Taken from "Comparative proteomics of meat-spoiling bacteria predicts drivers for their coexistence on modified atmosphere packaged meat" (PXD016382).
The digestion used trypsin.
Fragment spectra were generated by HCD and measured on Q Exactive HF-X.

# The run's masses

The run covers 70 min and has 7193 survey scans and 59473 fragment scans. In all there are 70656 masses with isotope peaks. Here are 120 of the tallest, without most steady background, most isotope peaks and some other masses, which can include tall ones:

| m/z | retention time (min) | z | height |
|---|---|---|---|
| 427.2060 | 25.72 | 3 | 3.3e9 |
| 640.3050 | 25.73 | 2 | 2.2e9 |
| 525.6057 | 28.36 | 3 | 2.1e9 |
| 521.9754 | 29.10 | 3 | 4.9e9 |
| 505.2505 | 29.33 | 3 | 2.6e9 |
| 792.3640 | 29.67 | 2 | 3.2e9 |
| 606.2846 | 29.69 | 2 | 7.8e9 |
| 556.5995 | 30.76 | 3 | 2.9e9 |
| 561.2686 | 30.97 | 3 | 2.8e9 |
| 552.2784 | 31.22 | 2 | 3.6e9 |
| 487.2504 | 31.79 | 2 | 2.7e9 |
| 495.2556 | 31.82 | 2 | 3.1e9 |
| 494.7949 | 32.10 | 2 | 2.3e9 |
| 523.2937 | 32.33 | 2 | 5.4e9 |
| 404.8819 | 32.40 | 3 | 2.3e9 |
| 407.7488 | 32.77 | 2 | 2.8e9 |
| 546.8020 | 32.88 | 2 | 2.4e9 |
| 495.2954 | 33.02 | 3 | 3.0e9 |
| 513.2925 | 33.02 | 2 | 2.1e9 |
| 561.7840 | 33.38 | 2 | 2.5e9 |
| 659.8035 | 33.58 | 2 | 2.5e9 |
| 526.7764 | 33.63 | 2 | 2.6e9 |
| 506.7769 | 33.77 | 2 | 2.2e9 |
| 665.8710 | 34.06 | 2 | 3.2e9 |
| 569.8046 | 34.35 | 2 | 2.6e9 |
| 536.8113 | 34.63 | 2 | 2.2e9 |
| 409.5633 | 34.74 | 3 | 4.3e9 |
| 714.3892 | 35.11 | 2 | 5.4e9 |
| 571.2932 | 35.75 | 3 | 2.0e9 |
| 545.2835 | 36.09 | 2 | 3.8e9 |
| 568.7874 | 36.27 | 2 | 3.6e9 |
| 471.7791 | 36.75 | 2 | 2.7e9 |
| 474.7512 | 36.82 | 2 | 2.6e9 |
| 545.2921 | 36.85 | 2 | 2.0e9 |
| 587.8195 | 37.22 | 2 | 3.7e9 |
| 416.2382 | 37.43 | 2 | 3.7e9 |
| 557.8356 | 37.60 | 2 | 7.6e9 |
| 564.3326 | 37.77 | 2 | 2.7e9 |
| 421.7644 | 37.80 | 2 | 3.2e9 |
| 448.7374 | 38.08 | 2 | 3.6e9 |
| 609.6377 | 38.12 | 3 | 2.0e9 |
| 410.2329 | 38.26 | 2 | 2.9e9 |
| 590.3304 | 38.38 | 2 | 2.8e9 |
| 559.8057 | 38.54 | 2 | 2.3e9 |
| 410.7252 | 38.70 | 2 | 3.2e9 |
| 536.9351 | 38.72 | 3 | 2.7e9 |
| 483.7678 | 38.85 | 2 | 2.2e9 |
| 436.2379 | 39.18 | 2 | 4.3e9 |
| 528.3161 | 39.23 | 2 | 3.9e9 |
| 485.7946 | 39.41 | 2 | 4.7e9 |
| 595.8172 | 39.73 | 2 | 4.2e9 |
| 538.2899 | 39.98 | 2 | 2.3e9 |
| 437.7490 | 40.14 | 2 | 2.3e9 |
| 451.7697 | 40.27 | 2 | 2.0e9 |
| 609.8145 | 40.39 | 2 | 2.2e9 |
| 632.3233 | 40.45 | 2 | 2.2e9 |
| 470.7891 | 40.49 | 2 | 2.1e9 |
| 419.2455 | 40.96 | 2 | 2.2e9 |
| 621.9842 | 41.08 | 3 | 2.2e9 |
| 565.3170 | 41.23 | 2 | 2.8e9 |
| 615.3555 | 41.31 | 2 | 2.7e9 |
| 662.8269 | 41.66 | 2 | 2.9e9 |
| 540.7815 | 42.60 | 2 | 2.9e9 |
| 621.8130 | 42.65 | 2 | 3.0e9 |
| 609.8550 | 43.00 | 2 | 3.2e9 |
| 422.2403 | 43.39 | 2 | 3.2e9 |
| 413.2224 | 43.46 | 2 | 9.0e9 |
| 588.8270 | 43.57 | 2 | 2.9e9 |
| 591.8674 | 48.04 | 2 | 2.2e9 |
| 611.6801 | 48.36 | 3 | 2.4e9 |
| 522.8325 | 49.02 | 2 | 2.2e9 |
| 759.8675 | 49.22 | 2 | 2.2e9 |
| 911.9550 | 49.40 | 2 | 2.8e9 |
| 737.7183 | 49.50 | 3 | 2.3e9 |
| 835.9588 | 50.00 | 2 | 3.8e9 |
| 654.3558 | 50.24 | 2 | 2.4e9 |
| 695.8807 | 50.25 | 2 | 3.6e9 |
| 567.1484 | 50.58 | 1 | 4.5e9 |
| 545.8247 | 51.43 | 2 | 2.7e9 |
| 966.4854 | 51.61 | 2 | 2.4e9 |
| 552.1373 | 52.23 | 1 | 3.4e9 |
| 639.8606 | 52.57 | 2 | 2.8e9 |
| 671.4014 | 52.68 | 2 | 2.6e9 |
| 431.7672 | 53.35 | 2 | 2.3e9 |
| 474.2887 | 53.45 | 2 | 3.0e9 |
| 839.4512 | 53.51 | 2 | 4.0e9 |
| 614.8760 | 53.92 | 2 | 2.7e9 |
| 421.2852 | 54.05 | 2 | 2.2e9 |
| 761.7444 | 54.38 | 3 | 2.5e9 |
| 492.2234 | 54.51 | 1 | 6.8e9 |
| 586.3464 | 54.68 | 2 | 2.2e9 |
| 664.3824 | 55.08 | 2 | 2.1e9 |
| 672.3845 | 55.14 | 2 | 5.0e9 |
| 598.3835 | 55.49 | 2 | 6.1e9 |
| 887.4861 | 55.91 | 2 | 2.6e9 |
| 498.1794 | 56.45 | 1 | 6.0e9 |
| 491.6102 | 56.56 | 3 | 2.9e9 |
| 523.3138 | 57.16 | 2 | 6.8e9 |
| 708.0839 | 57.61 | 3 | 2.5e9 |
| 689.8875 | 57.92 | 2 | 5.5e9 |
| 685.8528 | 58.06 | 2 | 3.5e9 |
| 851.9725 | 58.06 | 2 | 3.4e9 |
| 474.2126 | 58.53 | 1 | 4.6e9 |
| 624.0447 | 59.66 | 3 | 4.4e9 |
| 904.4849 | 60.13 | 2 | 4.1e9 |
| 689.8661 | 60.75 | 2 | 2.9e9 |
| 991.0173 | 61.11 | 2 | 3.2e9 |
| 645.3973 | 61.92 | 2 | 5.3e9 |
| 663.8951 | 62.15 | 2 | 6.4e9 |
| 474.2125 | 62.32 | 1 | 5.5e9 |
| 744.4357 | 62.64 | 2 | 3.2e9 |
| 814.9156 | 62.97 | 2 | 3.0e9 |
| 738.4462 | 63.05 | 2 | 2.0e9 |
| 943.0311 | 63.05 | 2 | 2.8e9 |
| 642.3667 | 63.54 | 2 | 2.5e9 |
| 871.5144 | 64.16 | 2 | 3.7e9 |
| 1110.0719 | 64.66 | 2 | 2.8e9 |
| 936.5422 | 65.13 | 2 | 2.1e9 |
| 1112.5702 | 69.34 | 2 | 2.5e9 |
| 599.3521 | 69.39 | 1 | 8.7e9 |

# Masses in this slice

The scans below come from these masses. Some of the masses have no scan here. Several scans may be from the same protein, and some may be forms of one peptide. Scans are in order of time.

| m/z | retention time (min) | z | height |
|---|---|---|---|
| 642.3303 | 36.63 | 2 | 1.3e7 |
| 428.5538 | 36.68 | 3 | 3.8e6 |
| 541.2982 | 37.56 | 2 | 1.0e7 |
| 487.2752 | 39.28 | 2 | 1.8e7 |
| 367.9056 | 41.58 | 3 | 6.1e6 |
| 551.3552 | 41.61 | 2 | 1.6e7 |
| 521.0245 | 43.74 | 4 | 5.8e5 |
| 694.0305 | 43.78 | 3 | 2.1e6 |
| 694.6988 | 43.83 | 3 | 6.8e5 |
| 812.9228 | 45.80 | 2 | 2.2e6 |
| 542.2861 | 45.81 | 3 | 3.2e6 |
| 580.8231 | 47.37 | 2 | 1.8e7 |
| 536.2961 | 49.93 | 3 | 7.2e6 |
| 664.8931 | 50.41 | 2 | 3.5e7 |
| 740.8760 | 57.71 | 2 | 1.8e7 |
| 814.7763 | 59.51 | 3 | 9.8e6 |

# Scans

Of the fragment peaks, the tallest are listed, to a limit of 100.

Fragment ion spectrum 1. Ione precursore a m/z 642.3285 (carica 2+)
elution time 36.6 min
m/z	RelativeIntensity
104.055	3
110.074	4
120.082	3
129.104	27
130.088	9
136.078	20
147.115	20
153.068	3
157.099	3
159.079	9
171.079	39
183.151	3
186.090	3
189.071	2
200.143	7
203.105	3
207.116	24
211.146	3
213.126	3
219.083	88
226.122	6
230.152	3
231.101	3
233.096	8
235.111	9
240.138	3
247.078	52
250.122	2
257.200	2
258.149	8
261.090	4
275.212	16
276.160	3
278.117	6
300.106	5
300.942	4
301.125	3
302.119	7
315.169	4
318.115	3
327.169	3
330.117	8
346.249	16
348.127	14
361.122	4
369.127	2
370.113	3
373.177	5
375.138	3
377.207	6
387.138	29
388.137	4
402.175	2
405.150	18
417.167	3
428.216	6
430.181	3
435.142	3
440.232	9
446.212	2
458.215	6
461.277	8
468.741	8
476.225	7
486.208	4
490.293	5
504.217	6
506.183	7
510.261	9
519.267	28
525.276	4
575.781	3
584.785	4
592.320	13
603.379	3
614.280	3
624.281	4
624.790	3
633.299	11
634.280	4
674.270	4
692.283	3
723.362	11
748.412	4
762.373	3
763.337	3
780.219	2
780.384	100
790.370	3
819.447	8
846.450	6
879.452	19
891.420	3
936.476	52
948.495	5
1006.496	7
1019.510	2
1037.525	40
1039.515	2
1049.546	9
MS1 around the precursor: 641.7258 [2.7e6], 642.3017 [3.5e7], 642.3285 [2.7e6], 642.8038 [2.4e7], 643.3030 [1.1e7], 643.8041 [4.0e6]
Marked peaks: 147.115: y1; 275.212: y2; 748.412: y6; 819.447: y7; 948.495: y8; 1049.546: y9; 525.276: y9(2+); 235.111: b2; 129.104: y1-H2O; 130.088: y1-NH3; 257.200: y2-H2O; 207.116: a2; 104.055: Imm-M; 120.082: Imm-F
Ranking:
  SFTEAMNIDKK (0.90)
From: Uncharacterized protein (CKN69_04565, A0A2R8A464)
Likely also present: YNC[+57.0215]NEILTEK [z=2] - 276.160: y2; 278.117: b2; 377.207: y3; 490.293: y4; 603.379: y5; 1006.496: y8

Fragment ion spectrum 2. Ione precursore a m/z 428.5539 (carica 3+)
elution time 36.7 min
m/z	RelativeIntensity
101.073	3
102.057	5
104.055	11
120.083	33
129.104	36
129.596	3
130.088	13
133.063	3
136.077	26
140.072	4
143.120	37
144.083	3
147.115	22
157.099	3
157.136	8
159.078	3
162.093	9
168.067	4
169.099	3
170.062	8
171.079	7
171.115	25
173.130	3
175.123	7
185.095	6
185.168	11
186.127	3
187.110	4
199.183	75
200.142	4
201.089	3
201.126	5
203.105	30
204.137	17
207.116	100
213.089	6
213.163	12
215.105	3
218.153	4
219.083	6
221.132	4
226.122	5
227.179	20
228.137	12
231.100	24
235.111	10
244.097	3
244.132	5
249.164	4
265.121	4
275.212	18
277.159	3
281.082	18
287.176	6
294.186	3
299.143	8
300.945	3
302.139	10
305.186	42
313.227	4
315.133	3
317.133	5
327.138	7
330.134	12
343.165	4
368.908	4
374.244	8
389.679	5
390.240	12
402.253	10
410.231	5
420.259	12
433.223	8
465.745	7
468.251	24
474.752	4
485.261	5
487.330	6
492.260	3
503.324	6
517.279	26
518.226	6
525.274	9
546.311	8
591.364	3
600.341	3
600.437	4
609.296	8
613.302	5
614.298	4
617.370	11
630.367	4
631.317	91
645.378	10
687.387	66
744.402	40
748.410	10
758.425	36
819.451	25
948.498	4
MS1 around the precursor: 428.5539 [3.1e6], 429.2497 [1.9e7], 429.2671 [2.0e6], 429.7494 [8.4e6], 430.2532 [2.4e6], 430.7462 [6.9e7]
Same neutral mass as scan 1, in a different charge state and at about the same time. Recurring here: scan 1's b2, y1, y2, y6, y7, y8 and y9(2+).
Marked peaks: 147.115: y1; 275.212: y2; 390.240: y3; 503.324: y4; 617.370: y5; 748.410: y6; 819.451: y7; 410.231: y7(2+); 948.498: y8; 474.752: y8(2+); 525.274: y9(2+); 235.111: b2; 129.104: y1-H2O; 130.088: y1-NH3; 129.596: y2-NH3(2+); 187.110: y3-NH3(2+); 600.341: y5-NH3; 465.745: y8-H2O(2+); 207.116: a2; 302.139: internal-TEA; 317.133: internal-AMN; 343.165: internal-NID; 102.057: Imm-E; 104.055: Imm-M; 120.083: Imm-F
Ranking:
  SFTEAMNIDKK (0.99)
From: Uncharacterized protein (CKN69_04565, A0A2R8A464)
Likely also present: ILYYTGK [z=2] - 204.137: y2; 227.179: b2; 305.186: y3; 468.251: y4; 631.317: y5; 744.402: y6

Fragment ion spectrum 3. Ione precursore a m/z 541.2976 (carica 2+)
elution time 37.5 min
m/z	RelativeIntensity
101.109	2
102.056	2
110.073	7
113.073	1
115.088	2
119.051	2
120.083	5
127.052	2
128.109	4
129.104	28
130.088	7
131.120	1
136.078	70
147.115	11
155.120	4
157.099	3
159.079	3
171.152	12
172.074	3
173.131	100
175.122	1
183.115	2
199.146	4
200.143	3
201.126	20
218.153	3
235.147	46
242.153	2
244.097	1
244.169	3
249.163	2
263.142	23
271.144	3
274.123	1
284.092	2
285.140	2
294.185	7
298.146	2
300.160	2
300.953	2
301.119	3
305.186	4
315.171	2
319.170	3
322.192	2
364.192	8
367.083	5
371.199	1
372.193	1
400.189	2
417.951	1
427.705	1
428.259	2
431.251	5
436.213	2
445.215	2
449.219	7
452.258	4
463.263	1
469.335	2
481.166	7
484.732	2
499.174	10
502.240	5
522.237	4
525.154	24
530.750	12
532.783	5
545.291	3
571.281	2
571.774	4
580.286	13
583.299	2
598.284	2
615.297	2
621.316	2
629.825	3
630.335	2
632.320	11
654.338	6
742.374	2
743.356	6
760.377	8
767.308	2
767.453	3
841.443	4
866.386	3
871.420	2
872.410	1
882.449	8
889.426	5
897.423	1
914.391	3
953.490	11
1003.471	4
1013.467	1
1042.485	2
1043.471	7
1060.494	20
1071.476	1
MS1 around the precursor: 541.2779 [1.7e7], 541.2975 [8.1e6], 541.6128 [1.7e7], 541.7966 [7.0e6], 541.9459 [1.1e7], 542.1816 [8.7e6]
Marked peaks: 147.115: y1; 218.153: y2; 305.186: y3; 452.258: y4; 583.299: y5; 654.338: y6; 882.449: y8; 953.490: y9; 200.143: b2; 315.171: b3; 428.259: b4; 630.335: b6; 129.104: y1-H2O; 130.088: y1-NH3; 201.126: y2-NH3; 183.115: b2-NH3; 298.146: b3-NH3; 760.377: b7-NH3; 101.109: a1; 532.783: precursor-NH3(2+); 120.083: Imm-F
Ranking:
  KADIAMFSAK (0.99)
From: Uncharacterized protein (CKN69_04565, A0A2R8A464)
Likely also present: SLYVVGNEQSNHFK [z=3] - 294.185: y2; 364.192: b3; 463.263: b4; 545.291: y4; 632.320: y5; 889.426: y7; 1003.471: y8; 1060.494: y9

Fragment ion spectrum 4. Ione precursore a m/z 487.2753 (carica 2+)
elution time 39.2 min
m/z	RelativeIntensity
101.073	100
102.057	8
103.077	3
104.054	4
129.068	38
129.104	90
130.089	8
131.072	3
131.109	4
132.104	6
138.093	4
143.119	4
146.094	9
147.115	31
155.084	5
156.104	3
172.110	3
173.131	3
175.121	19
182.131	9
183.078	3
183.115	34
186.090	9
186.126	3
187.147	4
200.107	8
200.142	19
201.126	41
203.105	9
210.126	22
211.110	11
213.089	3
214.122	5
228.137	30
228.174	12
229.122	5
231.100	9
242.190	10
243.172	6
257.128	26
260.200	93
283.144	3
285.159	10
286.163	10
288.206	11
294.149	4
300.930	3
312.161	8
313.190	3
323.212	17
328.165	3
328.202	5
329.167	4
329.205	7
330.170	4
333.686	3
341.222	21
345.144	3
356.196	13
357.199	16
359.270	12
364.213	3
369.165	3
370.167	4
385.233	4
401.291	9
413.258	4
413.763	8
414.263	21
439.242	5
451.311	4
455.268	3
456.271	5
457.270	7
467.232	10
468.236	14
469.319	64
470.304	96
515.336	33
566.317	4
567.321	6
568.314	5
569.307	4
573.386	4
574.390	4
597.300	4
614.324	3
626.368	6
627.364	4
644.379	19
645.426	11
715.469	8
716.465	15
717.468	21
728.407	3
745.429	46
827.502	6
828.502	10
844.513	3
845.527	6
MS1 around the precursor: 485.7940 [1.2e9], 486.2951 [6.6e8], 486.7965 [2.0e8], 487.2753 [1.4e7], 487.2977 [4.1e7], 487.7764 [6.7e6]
Marked peaks: 175.121: y1; 288.206: y2; 401.291: y3; 515.336: y4; 644.379: y5; 745.429: y6; 229.122: b2; 330.170: b3; 626.368: y5-H2O; 728.407: y6-NH3; 364.213: y6-H2O(2+); 211.110: b2-H2O; 312.161: b3-H2O; 102.057: a1; 201.126: a2
Ranking:
  EVTENLLR (0.95)
From: Uncharacterized protein (CKN69_04565, A0A2R8A464)

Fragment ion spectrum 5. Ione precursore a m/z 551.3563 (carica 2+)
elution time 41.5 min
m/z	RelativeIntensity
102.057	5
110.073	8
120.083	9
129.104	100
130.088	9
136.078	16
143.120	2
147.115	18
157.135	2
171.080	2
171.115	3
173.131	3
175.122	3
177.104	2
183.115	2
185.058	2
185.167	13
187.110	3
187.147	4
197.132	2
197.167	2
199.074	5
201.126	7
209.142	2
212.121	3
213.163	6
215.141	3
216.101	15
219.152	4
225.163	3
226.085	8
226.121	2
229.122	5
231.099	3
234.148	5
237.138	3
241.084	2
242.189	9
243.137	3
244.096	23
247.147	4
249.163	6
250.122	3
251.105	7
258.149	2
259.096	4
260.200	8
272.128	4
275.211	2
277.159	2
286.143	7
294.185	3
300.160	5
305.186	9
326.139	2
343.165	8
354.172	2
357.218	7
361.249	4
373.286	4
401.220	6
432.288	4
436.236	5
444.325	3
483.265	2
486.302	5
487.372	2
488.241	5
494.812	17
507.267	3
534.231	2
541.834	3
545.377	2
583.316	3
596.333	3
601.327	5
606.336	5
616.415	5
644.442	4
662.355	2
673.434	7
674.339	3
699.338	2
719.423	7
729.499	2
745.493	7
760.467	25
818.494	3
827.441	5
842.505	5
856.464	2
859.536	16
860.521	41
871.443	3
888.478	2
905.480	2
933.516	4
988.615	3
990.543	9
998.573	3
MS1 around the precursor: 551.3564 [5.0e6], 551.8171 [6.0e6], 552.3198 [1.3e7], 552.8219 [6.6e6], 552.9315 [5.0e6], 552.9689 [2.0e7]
Marked peaks: 147.115: y1; 260.200: y2; 373.286: y3; 444.325: y4; 644.442: y6; 745.493: y7; 860.521: y8; 988.615: y9; 494.812: y9(2+); 242.189: b2; 357.218: b3; 842.505: b8; 129.104: y1-H2O; 130.088: y1-NH3; 486.302: y9-NH3(2+); 225.163: b2-NH3
Ranking:
  LKDTSLALLK (0.99)
From: Uncharacterized protein (CKN69_04565, A0A2R8A464)

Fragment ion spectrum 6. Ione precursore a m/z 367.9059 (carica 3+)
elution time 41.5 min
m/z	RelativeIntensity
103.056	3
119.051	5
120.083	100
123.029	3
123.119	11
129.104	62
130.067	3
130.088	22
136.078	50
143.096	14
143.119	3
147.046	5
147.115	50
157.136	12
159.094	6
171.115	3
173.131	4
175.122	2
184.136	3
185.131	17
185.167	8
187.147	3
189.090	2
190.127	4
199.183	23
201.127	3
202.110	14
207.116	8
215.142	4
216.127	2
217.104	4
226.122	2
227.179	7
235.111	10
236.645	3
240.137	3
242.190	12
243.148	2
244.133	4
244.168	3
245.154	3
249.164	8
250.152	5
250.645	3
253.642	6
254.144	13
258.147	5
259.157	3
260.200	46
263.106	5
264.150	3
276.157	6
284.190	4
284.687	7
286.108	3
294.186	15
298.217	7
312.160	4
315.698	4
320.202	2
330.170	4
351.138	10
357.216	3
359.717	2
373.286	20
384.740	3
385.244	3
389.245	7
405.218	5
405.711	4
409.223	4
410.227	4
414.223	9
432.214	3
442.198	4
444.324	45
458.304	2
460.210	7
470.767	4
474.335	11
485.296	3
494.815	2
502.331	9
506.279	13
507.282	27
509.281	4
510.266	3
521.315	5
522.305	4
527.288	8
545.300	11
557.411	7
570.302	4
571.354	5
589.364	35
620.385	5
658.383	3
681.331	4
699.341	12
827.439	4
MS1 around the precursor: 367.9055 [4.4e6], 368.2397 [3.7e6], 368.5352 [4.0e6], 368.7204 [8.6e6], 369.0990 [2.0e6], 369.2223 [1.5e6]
The same neutral mass as scan 5, in a different charge state and at about the same time. Recurring here: that scan's b2, b3, y1, y2, y3, y4 and y9(2+).
Marked peaks: 147.115: y1; 260.200: y2; 373.286: y3; 187.147: y3(2+); 444.324: y4; 557.411: y5; 494.815: y9(2+); 242.190: b2; 357.216: b3; 545.300: b5; 658.383: b6; 129.104: y1-H2O; 130.088: y1-NH3; 527.288: b5-H2O; 264.150: b5-H2O(2+); 298.217: internal-LAL; 432.214: internal-KDTS
Ranking:
  LKDTSLALLK (0.99)
From: Uncharacterized protein (CKN69_04565, A0A2R8A464)

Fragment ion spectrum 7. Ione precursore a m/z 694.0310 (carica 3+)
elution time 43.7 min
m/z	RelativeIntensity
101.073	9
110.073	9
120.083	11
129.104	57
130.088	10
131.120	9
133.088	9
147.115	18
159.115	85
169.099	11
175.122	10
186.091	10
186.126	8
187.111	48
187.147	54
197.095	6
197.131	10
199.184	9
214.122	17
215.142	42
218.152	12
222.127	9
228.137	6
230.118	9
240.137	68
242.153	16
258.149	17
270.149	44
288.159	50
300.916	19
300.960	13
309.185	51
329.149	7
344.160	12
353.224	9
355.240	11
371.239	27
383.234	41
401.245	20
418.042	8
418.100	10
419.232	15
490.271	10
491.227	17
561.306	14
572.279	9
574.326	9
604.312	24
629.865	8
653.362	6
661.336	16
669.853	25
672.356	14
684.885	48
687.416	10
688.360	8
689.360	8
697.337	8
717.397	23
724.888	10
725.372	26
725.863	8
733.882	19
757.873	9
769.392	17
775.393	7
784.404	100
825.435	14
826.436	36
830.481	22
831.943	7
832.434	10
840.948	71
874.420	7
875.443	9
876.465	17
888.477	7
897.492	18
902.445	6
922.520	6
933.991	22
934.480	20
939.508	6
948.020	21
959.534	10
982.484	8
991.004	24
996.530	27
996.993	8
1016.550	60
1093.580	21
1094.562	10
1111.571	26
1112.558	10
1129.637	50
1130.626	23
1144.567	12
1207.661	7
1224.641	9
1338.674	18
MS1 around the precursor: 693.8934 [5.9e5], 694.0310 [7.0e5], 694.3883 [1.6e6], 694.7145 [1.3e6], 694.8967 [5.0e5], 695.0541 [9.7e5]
Marked peaks: 147.115: y1; 218.152: y2; 574.326: y5; 687.416: y6; 1093.580: y10; 672.356: y12(2+); 769.392: y14(2+); 876.465: y16(2+); 933.991: y17(2+); 991.004: y18(2+); 214.122: b2; 329.149: b3; 874.420: b8; 697.337: b13(2+); 129.104: y1-H2O; 130.088: y1-NH3; 982.484: y18-NH3(2+); 197.095: b2-NH3; 186.126: a2; 688.360: precursor-NH3(3+); 110.073: Imm-H
Ranking:
  VNDTLGHHIGDAYLENIAK (0.90)
From: Uncharacterized protein (CKN69_04565, A0A2R8A464)
Likely also present: SVTIITQNIDGLHQAAGSQK [z=3] - 187.111: b2; 288.159: b3; 401.245: b4; 419.232: y4; 490.271: y5; 561.306: y6; 939.508: y9; 996.530: y10; 1224.641: y12

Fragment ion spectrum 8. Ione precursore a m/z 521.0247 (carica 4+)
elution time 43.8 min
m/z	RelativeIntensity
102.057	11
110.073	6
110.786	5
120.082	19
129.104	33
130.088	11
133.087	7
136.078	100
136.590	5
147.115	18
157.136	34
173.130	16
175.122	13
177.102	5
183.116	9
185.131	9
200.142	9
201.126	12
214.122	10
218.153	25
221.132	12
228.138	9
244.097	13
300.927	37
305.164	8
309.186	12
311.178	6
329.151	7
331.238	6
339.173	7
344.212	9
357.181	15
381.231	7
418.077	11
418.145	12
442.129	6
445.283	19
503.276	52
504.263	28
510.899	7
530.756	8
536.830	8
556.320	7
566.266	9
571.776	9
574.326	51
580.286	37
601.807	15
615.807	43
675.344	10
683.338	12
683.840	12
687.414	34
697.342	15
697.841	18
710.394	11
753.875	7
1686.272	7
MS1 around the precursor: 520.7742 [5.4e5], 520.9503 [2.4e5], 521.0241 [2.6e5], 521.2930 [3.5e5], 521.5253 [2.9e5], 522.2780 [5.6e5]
Marked peaks: 147.115: y1; 218.153: y2; 331.238: y3; 445.283: y4; 574.326: y5; 687.414: y6; 344.212: y6(2+); 214.122: b2; 329.151: b3; 580.286: b11(2+); 615.807: b12(2+); 697.342: b13(2+); 753.875: b14(2+); 129.104: y1-H2O; 130.088: y1-NH3; 200.142: y2-H2O; 201.126: y2-NH3; 556.320: y5-H2O; 571.776: b11-NH3(2+); 157.136: internal-IA-CO; 185.131: internal-IA; 228.138: internal-NI; 244.097: internal-EN; 339.173: internal-LEN-H2O; 357.181: internal-LEN; 102.057: Imm-E; 110.073: Imm-H; 136.078: Imm-Y; 697.841: b13(2+) iso1
Ranking:
  VNDTLGHHIGDAYLENIAK selected as M+1 (0.99)
From: Uncharacterized protein (CKN69_04565, A0A2R8A464)

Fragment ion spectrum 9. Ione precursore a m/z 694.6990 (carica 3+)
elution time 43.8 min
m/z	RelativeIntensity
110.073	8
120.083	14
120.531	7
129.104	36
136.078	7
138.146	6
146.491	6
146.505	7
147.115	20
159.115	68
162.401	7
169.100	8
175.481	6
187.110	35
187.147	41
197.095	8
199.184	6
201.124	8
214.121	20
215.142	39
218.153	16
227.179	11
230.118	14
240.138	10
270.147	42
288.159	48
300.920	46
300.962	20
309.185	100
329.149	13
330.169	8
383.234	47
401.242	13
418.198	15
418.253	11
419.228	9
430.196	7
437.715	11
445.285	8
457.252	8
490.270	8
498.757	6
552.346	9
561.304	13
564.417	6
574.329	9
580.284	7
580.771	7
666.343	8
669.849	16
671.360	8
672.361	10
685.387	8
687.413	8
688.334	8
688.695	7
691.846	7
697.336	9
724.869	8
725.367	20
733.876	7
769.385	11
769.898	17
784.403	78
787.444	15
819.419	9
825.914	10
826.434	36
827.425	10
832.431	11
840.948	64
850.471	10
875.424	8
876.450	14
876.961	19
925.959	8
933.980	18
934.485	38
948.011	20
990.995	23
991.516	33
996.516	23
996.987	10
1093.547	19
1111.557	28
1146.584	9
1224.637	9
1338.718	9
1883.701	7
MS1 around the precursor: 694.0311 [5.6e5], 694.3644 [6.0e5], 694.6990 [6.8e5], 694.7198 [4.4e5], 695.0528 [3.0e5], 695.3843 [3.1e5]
Marked peaks: 147.115: y1; 218.153: y2; 445.285: y4; 574.329: y5; 687.413: y6; 850.471: y7; 1093.547: y10; 672.361: y12(2+); 769.385: y14(2+); 876.450: y16(2+); 933.980: y17(2+); 990.995: y18(2+); 214.121: b2; 329.149: b3; 430.196: b4; 437.715: b8(2+); 580.284: b11(2+); 697.336: b13(2+); 875.424: b16(2+); 129.104: y1-H2O; 201.124: y2-NH3; 197.095: b2-NH3; 688.334: b13-H2O(2+); 110.073: Imm-H; 136.078: Imm-Y; 934.485: y17(2+) iso1
Ranking:
  VNDTLGHHIGDAYLENIAK selected as M+2 (0.99)
From: Uncharacterized protein (CKN69_04565, A0A2R8A464)

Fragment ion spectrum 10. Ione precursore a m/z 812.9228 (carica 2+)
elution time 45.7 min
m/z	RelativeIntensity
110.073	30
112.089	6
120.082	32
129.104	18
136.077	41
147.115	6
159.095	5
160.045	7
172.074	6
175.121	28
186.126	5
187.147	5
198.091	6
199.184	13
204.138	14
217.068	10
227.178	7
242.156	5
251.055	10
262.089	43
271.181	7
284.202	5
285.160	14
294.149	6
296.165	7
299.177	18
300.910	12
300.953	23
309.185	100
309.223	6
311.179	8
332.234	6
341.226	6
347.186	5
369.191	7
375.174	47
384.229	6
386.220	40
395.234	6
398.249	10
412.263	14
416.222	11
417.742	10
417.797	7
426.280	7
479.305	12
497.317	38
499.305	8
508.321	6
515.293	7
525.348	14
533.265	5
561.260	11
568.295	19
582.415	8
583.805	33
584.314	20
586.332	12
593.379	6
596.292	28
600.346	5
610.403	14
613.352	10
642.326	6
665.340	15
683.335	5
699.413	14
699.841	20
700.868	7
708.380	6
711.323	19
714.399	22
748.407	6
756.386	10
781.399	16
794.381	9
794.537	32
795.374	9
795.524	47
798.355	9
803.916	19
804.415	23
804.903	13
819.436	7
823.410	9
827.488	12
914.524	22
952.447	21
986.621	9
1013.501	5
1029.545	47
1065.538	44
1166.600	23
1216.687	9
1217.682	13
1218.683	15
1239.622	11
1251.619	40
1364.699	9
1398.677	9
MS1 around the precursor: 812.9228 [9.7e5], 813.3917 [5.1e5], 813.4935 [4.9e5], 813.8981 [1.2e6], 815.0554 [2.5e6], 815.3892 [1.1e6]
Marked peaks: 175.121: y1; 386.220: y3; 499.305: y4; 613.352: y5; 714.399: y6; 827.488: y7; 914.524: y8; 1029.545: y9; 1166.600: y10; 583.805: y10(2+); 665.340: y11(2+); 700.868: y12(2+); 296.165: b3; 596.292: b5; 711.323: b6; 798.355: b7; 1239.622: b11; 369.191: y3-NH3; 748.407: y13-H2O(2+); 568.295: a5; 803.916: precursor-H2O(2+); 804.415: precursor-NH3(2+); 416.222: internal-SLTN; 110.073: Imm-H; 112.089: Imm-R-NH3; 136.077: Imm-Y
Ranking:
  [-17.0265]-QIAYHDSLTNLPNR (0.99)
From: Uncharacterized protein (CKN69_04565, A0A2R8A464)

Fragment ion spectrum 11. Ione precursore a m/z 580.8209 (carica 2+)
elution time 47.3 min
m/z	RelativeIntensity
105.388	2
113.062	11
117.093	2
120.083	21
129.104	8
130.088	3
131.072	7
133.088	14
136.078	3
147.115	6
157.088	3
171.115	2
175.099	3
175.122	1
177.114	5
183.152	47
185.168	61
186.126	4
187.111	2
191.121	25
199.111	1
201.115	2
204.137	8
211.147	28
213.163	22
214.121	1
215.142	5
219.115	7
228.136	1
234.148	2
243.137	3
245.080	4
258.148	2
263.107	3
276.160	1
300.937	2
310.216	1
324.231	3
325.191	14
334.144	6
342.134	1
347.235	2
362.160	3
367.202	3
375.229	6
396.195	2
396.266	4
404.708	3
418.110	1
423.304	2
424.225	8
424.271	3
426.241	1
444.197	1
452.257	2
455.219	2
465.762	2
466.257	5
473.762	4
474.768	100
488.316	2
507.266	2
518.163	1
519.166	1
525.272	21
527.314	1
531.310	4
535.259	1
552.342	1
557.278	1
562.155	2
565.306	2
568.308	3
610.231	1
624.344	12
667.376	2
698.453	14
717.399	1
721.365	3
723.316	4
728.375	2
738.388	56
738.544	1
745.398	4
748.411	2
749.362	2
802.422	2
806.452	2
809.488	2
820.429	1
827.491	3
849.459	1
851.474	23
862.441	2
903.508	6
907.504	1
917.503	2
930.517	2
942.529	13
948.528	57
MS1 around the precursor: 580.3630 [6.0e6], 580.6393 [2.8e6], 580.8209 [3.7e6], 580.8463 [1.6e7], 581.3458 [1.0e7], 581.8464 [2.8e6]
Marked peaks: 147.115: y1; 276.160: y2; 375.229: y3; 488.316: y4; 698.453: y6; 827.491: y7; 942.529: y8; 219.115: b2; 334.144: b3; 129.104: y1-H2O; 130.088: y1-NH3; 258.148: y2-H2O; 809.488: y7-H2O; 191.121: a2; 120.083: Imm-F
Ranking:
  AFDEPLIVEK (0.90)
From: Uncharacterized protein (CKN69_04565, A0A2R8A464)

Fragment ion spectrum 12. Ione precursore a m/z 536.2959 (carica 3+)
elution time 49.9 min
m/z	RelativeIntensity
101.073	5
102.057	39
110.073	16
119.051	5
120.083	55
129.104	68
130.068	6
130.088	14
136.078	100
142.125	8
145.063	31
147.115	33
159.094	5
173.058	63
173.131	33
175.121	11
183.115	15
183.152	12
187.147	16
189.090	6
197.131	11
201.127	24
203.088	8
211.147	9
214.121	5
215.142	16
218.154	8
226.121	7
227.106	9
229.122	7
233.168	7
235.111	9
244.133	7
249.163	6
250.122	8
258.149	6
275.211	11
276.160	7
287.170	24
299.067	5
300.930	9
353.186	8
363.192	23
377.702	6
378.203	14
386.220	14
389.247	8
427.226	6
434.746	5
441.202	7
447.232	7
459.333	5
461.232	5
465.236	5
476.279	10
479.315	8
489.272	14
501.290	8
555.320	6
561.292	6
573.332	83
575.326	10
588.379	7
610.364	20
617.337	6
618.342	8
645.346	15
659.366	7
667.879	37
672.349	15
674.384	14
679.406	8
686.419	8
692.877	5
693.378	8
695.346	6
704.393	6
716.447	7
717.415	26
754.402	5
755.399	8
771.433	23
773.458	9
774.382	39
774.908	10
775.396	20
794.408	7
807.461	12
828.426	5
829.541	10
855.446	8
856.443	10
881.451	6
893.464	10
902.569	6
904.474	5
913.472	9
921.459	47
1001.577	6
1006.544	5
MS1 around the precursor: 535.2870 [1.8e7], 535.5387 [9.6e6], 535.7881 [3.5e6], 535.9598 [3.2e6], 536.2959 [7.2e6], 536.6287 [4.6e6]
Marked peaks: 147.115: y1; 276.160: y2; 363.192: y3; 476.279: y4; 573.332: y5; 287.170: y5(2+); 686.419: y6; 645.346: b5; 774.382: b6; 921.459: b7; 461.232: b7(2+); 129.104: y1-H2O; 130.088: y1-NH3; 258.149: y2-H2O; 130.068: y2-NH3(2+); 555.320: y5-H2O; 893.464: a7; 427.226: internal-PLSE; 102.057: Imm-E; 120.083: Imm-F; 136.078: Imm-Y
Ranking:
  LRYPDEFIPLSEK (0.99)
From: Uncharacterized protein (CKN69_04565, A0A2R8A464)

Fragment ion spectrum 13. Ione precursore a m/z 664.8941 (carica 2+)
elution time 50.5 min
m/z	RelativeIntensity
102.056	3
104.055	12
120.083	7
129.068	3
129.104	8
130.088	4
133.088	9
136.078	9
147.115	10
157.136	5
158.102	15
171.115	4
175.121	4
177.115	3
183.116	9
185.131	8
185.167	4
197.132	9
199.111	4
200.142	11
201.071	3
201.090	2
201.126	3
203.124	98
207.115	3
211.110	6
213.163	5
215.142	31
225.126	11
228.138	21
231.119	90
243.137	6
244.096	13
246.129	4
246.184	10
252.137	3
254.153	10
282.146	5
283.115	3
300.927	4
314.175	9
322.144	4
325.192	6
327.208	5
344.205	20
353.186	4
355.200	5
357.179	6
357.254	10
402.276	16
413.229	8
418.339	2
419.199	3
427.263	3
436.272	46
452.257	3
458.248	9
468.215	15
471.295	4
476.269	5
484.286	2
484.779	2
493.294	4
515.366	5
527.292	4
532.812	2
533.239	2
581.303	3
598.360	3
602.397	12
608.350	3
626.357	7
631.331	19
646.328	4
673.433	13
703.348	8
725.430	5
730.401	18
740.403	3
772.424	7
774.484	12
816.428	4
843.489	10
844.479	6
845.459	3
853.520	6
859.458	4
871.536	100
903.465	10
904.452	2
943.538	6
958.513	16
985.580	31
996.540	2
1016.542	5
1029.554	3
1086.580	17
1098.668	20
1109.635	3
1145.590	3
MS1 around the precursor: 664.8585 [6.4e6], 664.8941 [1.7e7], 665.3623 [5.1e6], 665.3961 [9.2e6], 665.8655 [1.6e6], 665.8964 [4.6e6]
Marked peaks: 147.115: y1; 246.184: y2; 402.276: y4; 515.366: y5; 602.397: y6; 673.433: y7; 774.484: y8; 871.536: y9; 436.272: y9(2+); 985.580: y10; 493.294: y10(2+); 1098.668: y11; 231.119: b2; 344.205: b3; 458.248: b4; 129.104: y1-H2O; 130.088: y1-NH3; 853.520: y9-H2O; 427.263: y9-H2O(2+); 484.286: y10-H2O(2+); 484.779: y10-NH3(2+); 203.124: a2; 171.115: internal-IG; 183.116: internal-SI-H2O; 185.167: internal-VL-CO; 199.111: internal-PT; 200.142: internal-LN-CO; 201.126: internal-SI; 213.163: internal-VL; 228.138: internal-LN; 325.192: internal-LNP; 327.208: internal-VLN; 357.179: internal-PTAS; 527.292: internal-PTASIG; 104.055: Imm-M
Ranking:
  MVLNPTASIGVVK (0.99)
From: Uncharacterized protein (CKN69_04565, A0A2R8A464)
Likely also present: ELGADLVC[+57.0215]NPLK [z=2] - 243.137: b2; 357.254: y3; 471.295: y4; 631.331: y5; 730.401: y6; 843.489: y7; 958.513: y8; 1029.554: y9; 1086.580: y10

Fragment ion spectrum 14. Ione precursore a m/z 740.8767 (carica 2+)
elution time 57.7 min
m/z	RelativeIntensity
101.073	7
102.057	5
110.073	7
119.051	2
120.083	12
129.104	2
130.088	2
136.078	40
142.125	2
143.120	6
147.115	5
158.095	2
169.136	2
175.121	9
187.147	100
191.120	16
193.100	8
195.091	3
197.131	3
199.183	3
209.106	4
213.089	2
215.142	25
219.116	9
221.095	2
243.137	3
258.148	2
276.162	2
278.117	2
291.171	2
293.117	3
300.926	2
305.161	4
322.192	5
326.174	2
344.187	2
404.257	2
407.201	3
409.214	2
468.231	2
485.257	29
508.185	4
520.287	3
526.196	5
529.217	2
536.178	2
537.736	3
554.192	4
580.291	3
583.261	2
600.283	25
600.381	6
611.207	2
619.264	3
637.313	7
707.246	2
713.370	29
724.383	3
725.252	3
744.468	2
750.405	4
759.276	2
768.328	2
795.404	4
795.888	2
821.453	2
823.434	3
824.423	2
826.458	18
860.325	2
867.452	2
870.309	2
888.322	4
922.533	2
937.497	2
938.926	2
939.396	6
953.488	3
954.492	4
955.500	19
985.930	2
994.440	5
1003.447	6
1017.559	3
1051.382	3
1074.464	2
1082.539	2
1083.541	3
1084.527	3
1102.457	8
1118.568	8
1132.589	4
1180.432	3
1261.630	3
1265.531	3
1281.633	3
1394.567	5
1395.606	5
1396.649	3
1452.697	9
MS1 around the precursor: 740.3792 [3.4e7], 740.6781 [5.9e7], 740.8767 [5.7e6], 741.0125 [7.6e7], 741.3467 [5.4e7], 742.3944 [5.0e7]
Marked peaks: 147.115: y1; 1017.559: y9; 1132.589: y10; 1261.630: y11; 219.116: b2; 129.104: y1-H2O; 130.088: y1-NH3; 191.120: a2; 102.057: Imm-E; 120.083: Imm-F
Ranking:
  AFEDGSELEELLK selected as M+1 (0.65)
From: Uncharacterized protein (CKN69_04565, A0A2R8A464), if the peptide is right

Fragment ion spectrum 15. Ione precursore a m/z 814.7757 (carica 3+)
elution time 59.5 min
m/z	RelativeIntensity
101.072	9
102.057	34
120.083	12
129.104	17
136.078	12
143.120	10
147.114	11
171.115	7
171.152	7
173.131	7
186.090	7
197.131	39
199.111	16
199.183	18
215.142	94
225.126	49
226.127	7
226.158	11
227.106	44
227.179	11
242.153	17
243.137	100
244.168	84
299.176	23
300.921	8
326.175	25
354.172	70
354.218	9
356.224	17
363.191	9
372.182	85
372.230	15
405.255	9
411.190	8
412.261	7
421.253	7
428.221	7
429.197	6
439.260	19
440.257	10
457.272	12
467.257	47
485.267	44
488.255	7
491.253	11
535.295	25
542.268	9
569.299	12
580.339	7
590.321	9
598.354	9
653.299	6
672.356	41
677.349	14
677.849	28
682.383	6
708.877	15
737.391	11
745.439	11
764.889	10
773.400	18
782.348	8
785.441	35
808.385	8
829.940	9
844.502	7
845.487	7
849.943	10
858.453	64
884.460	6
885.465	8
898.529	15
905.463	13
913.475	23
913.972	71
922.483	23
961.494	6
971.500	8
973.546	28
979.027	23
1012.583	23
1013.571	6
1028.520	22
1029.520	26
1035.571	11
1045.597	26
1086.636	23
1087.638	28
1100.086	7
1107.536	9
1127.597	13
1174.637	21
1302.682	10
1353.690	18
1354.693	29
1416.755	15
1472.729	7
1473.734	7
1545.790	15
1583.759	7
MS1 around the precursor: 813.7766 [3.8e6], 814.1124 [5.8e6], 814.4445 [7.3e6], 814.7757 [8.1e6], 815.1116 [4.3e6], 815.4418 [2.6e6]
Marked peaks: 147.114: y1; 244.168: y2; 372.230: y3; 535.295: y4; 672.356: y5; 785.441: y6; 898.529: y7; 1045.597: y8; 1174.637: y9; 1416.755: y11; 708.877: y11(2+); 1545.790: y12; 773.400: y12(2+); 829.940: y13(2+); 858.453: y14(2+); 922.483: y15(2+); 979.027: y16(2+); 1035.571: y17(2+); 1100.086: y18(2+); 243.137: b2; 372.182: b3; 485.267: b4; 598.354: b5; 129.104: y1-H2O; 226.158: y2-H2O; 354.218: y3-H2O; 764.889: y12-NH3(2+); 849.943: y14-NH3(2+); 913.475: y15-H2O(2+); 913.972: y15-NH3(2+); 225.126: b2-H2O; 354.172: b3-H2O; 467.257: b4-H2O; 580.339: b5-H2O; 102.057: a1; 215.142: a2; 457.272: a4; 143.120: internal-GI-CO; 171.115: internal-GI; 186.090: internal-QG; 199.183: internal-LI-CO; 227.179: internal-LI; 242.153: internal-IQ; 299.176: internal-IQG; 356.224: internal-LEL; 412.261: internal-LIQG; 428.221: internal-QGIE; 429.197: internal-HYQ; 101.072: Imm-Q; 120.083: Imm-F; 136.078: Imm-Y
Ranking:
  ELELIQGIENQEFILHYQPK selected as M+1 (0.99)
From: Uncharacterized protein (CKN69_04565, A0A2R8A464)

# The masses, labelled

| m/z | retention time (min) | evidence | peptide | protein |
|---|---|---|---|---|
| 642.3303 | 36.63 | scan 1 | SFTEAMNIDKK | Uncharacterized protein (A0A2R8A464) |
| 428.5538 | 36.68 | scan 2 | SFTEAMNIDKK | Uncharacterized protein (A0A2R8A464) |
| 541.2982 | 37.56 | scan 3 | KADIAMFSAK | Uncharacterized protein (A0A2R8A464) |
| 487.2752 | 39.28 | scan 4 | EVTENLLR | Uncharacterized protein (A0A2R8A464) |
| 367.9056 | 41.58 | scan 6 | LKDTSLALLK | Uncharacterized protein (A0A2R8A464) |
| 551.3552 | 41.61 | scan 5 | LKDTSLALLK | Uncharacterized protein (A0A2R8A464) |
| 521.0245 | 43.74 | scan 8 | VNDTLGHHIGDAYLENIAK selected as M+1 | Uncharacterized protein (A0A2R8A464) |
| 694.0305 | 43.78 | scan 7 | VNDTLGHHIGDAYLENIAK | Uncharacterized protein (A0A2R8A464) |
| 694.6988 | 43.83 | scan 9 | VNDTLGHHIGDAYLENIAK selected as M+2 | Uncharacterized protein (A0A2R8A464) |
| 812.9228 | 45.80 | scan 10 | [-17.0265]-QIAYHDSLTNLPNR | Uncharacterized protein (A0A2R8A464) |
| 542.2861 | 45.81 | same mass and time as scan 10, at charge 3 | [-17.0265]-QIAYHDSLTNLPNR | Uncharacterized protein (A0A2R8A464) |
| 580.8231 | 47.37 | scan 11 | AFDEPLIVEK | Uncharacterized protein (A0A2R8A464) |
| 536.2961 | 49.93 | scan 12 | LRYPDEFIPLSEK | Uncharacterized protein (A0A2R8A464) |
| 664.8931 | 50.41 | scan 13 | MVLNPTASIGVVK | Uncharacterized protein (A0A2R8A464) |
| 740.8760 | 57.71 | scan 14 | AFEDGSELEELLK selected as M+1 (uncertain) | Uncharacterized protein (A0A2R8A464), if the peptide is right |
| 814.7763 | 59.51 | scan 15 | ELELIQGIENQEFILHYQPK selected as M+1 | Uncharacterized protein (A0A2R8A464) |

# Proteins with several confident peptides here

- Scans 1, 2, 3, 4, 5, 6, 7, 8, 9, 10, 11, 12, 13 and 15: 10 peptides of Uncharacterized protein (CKN69_04565, A0A2R8A464). These scans cover residues 244-253, 369-382, 421-439, 473-503, 517-526, 554-573, 598-610 and 731-741 of its 803 residues. Scan 14 may belong here too.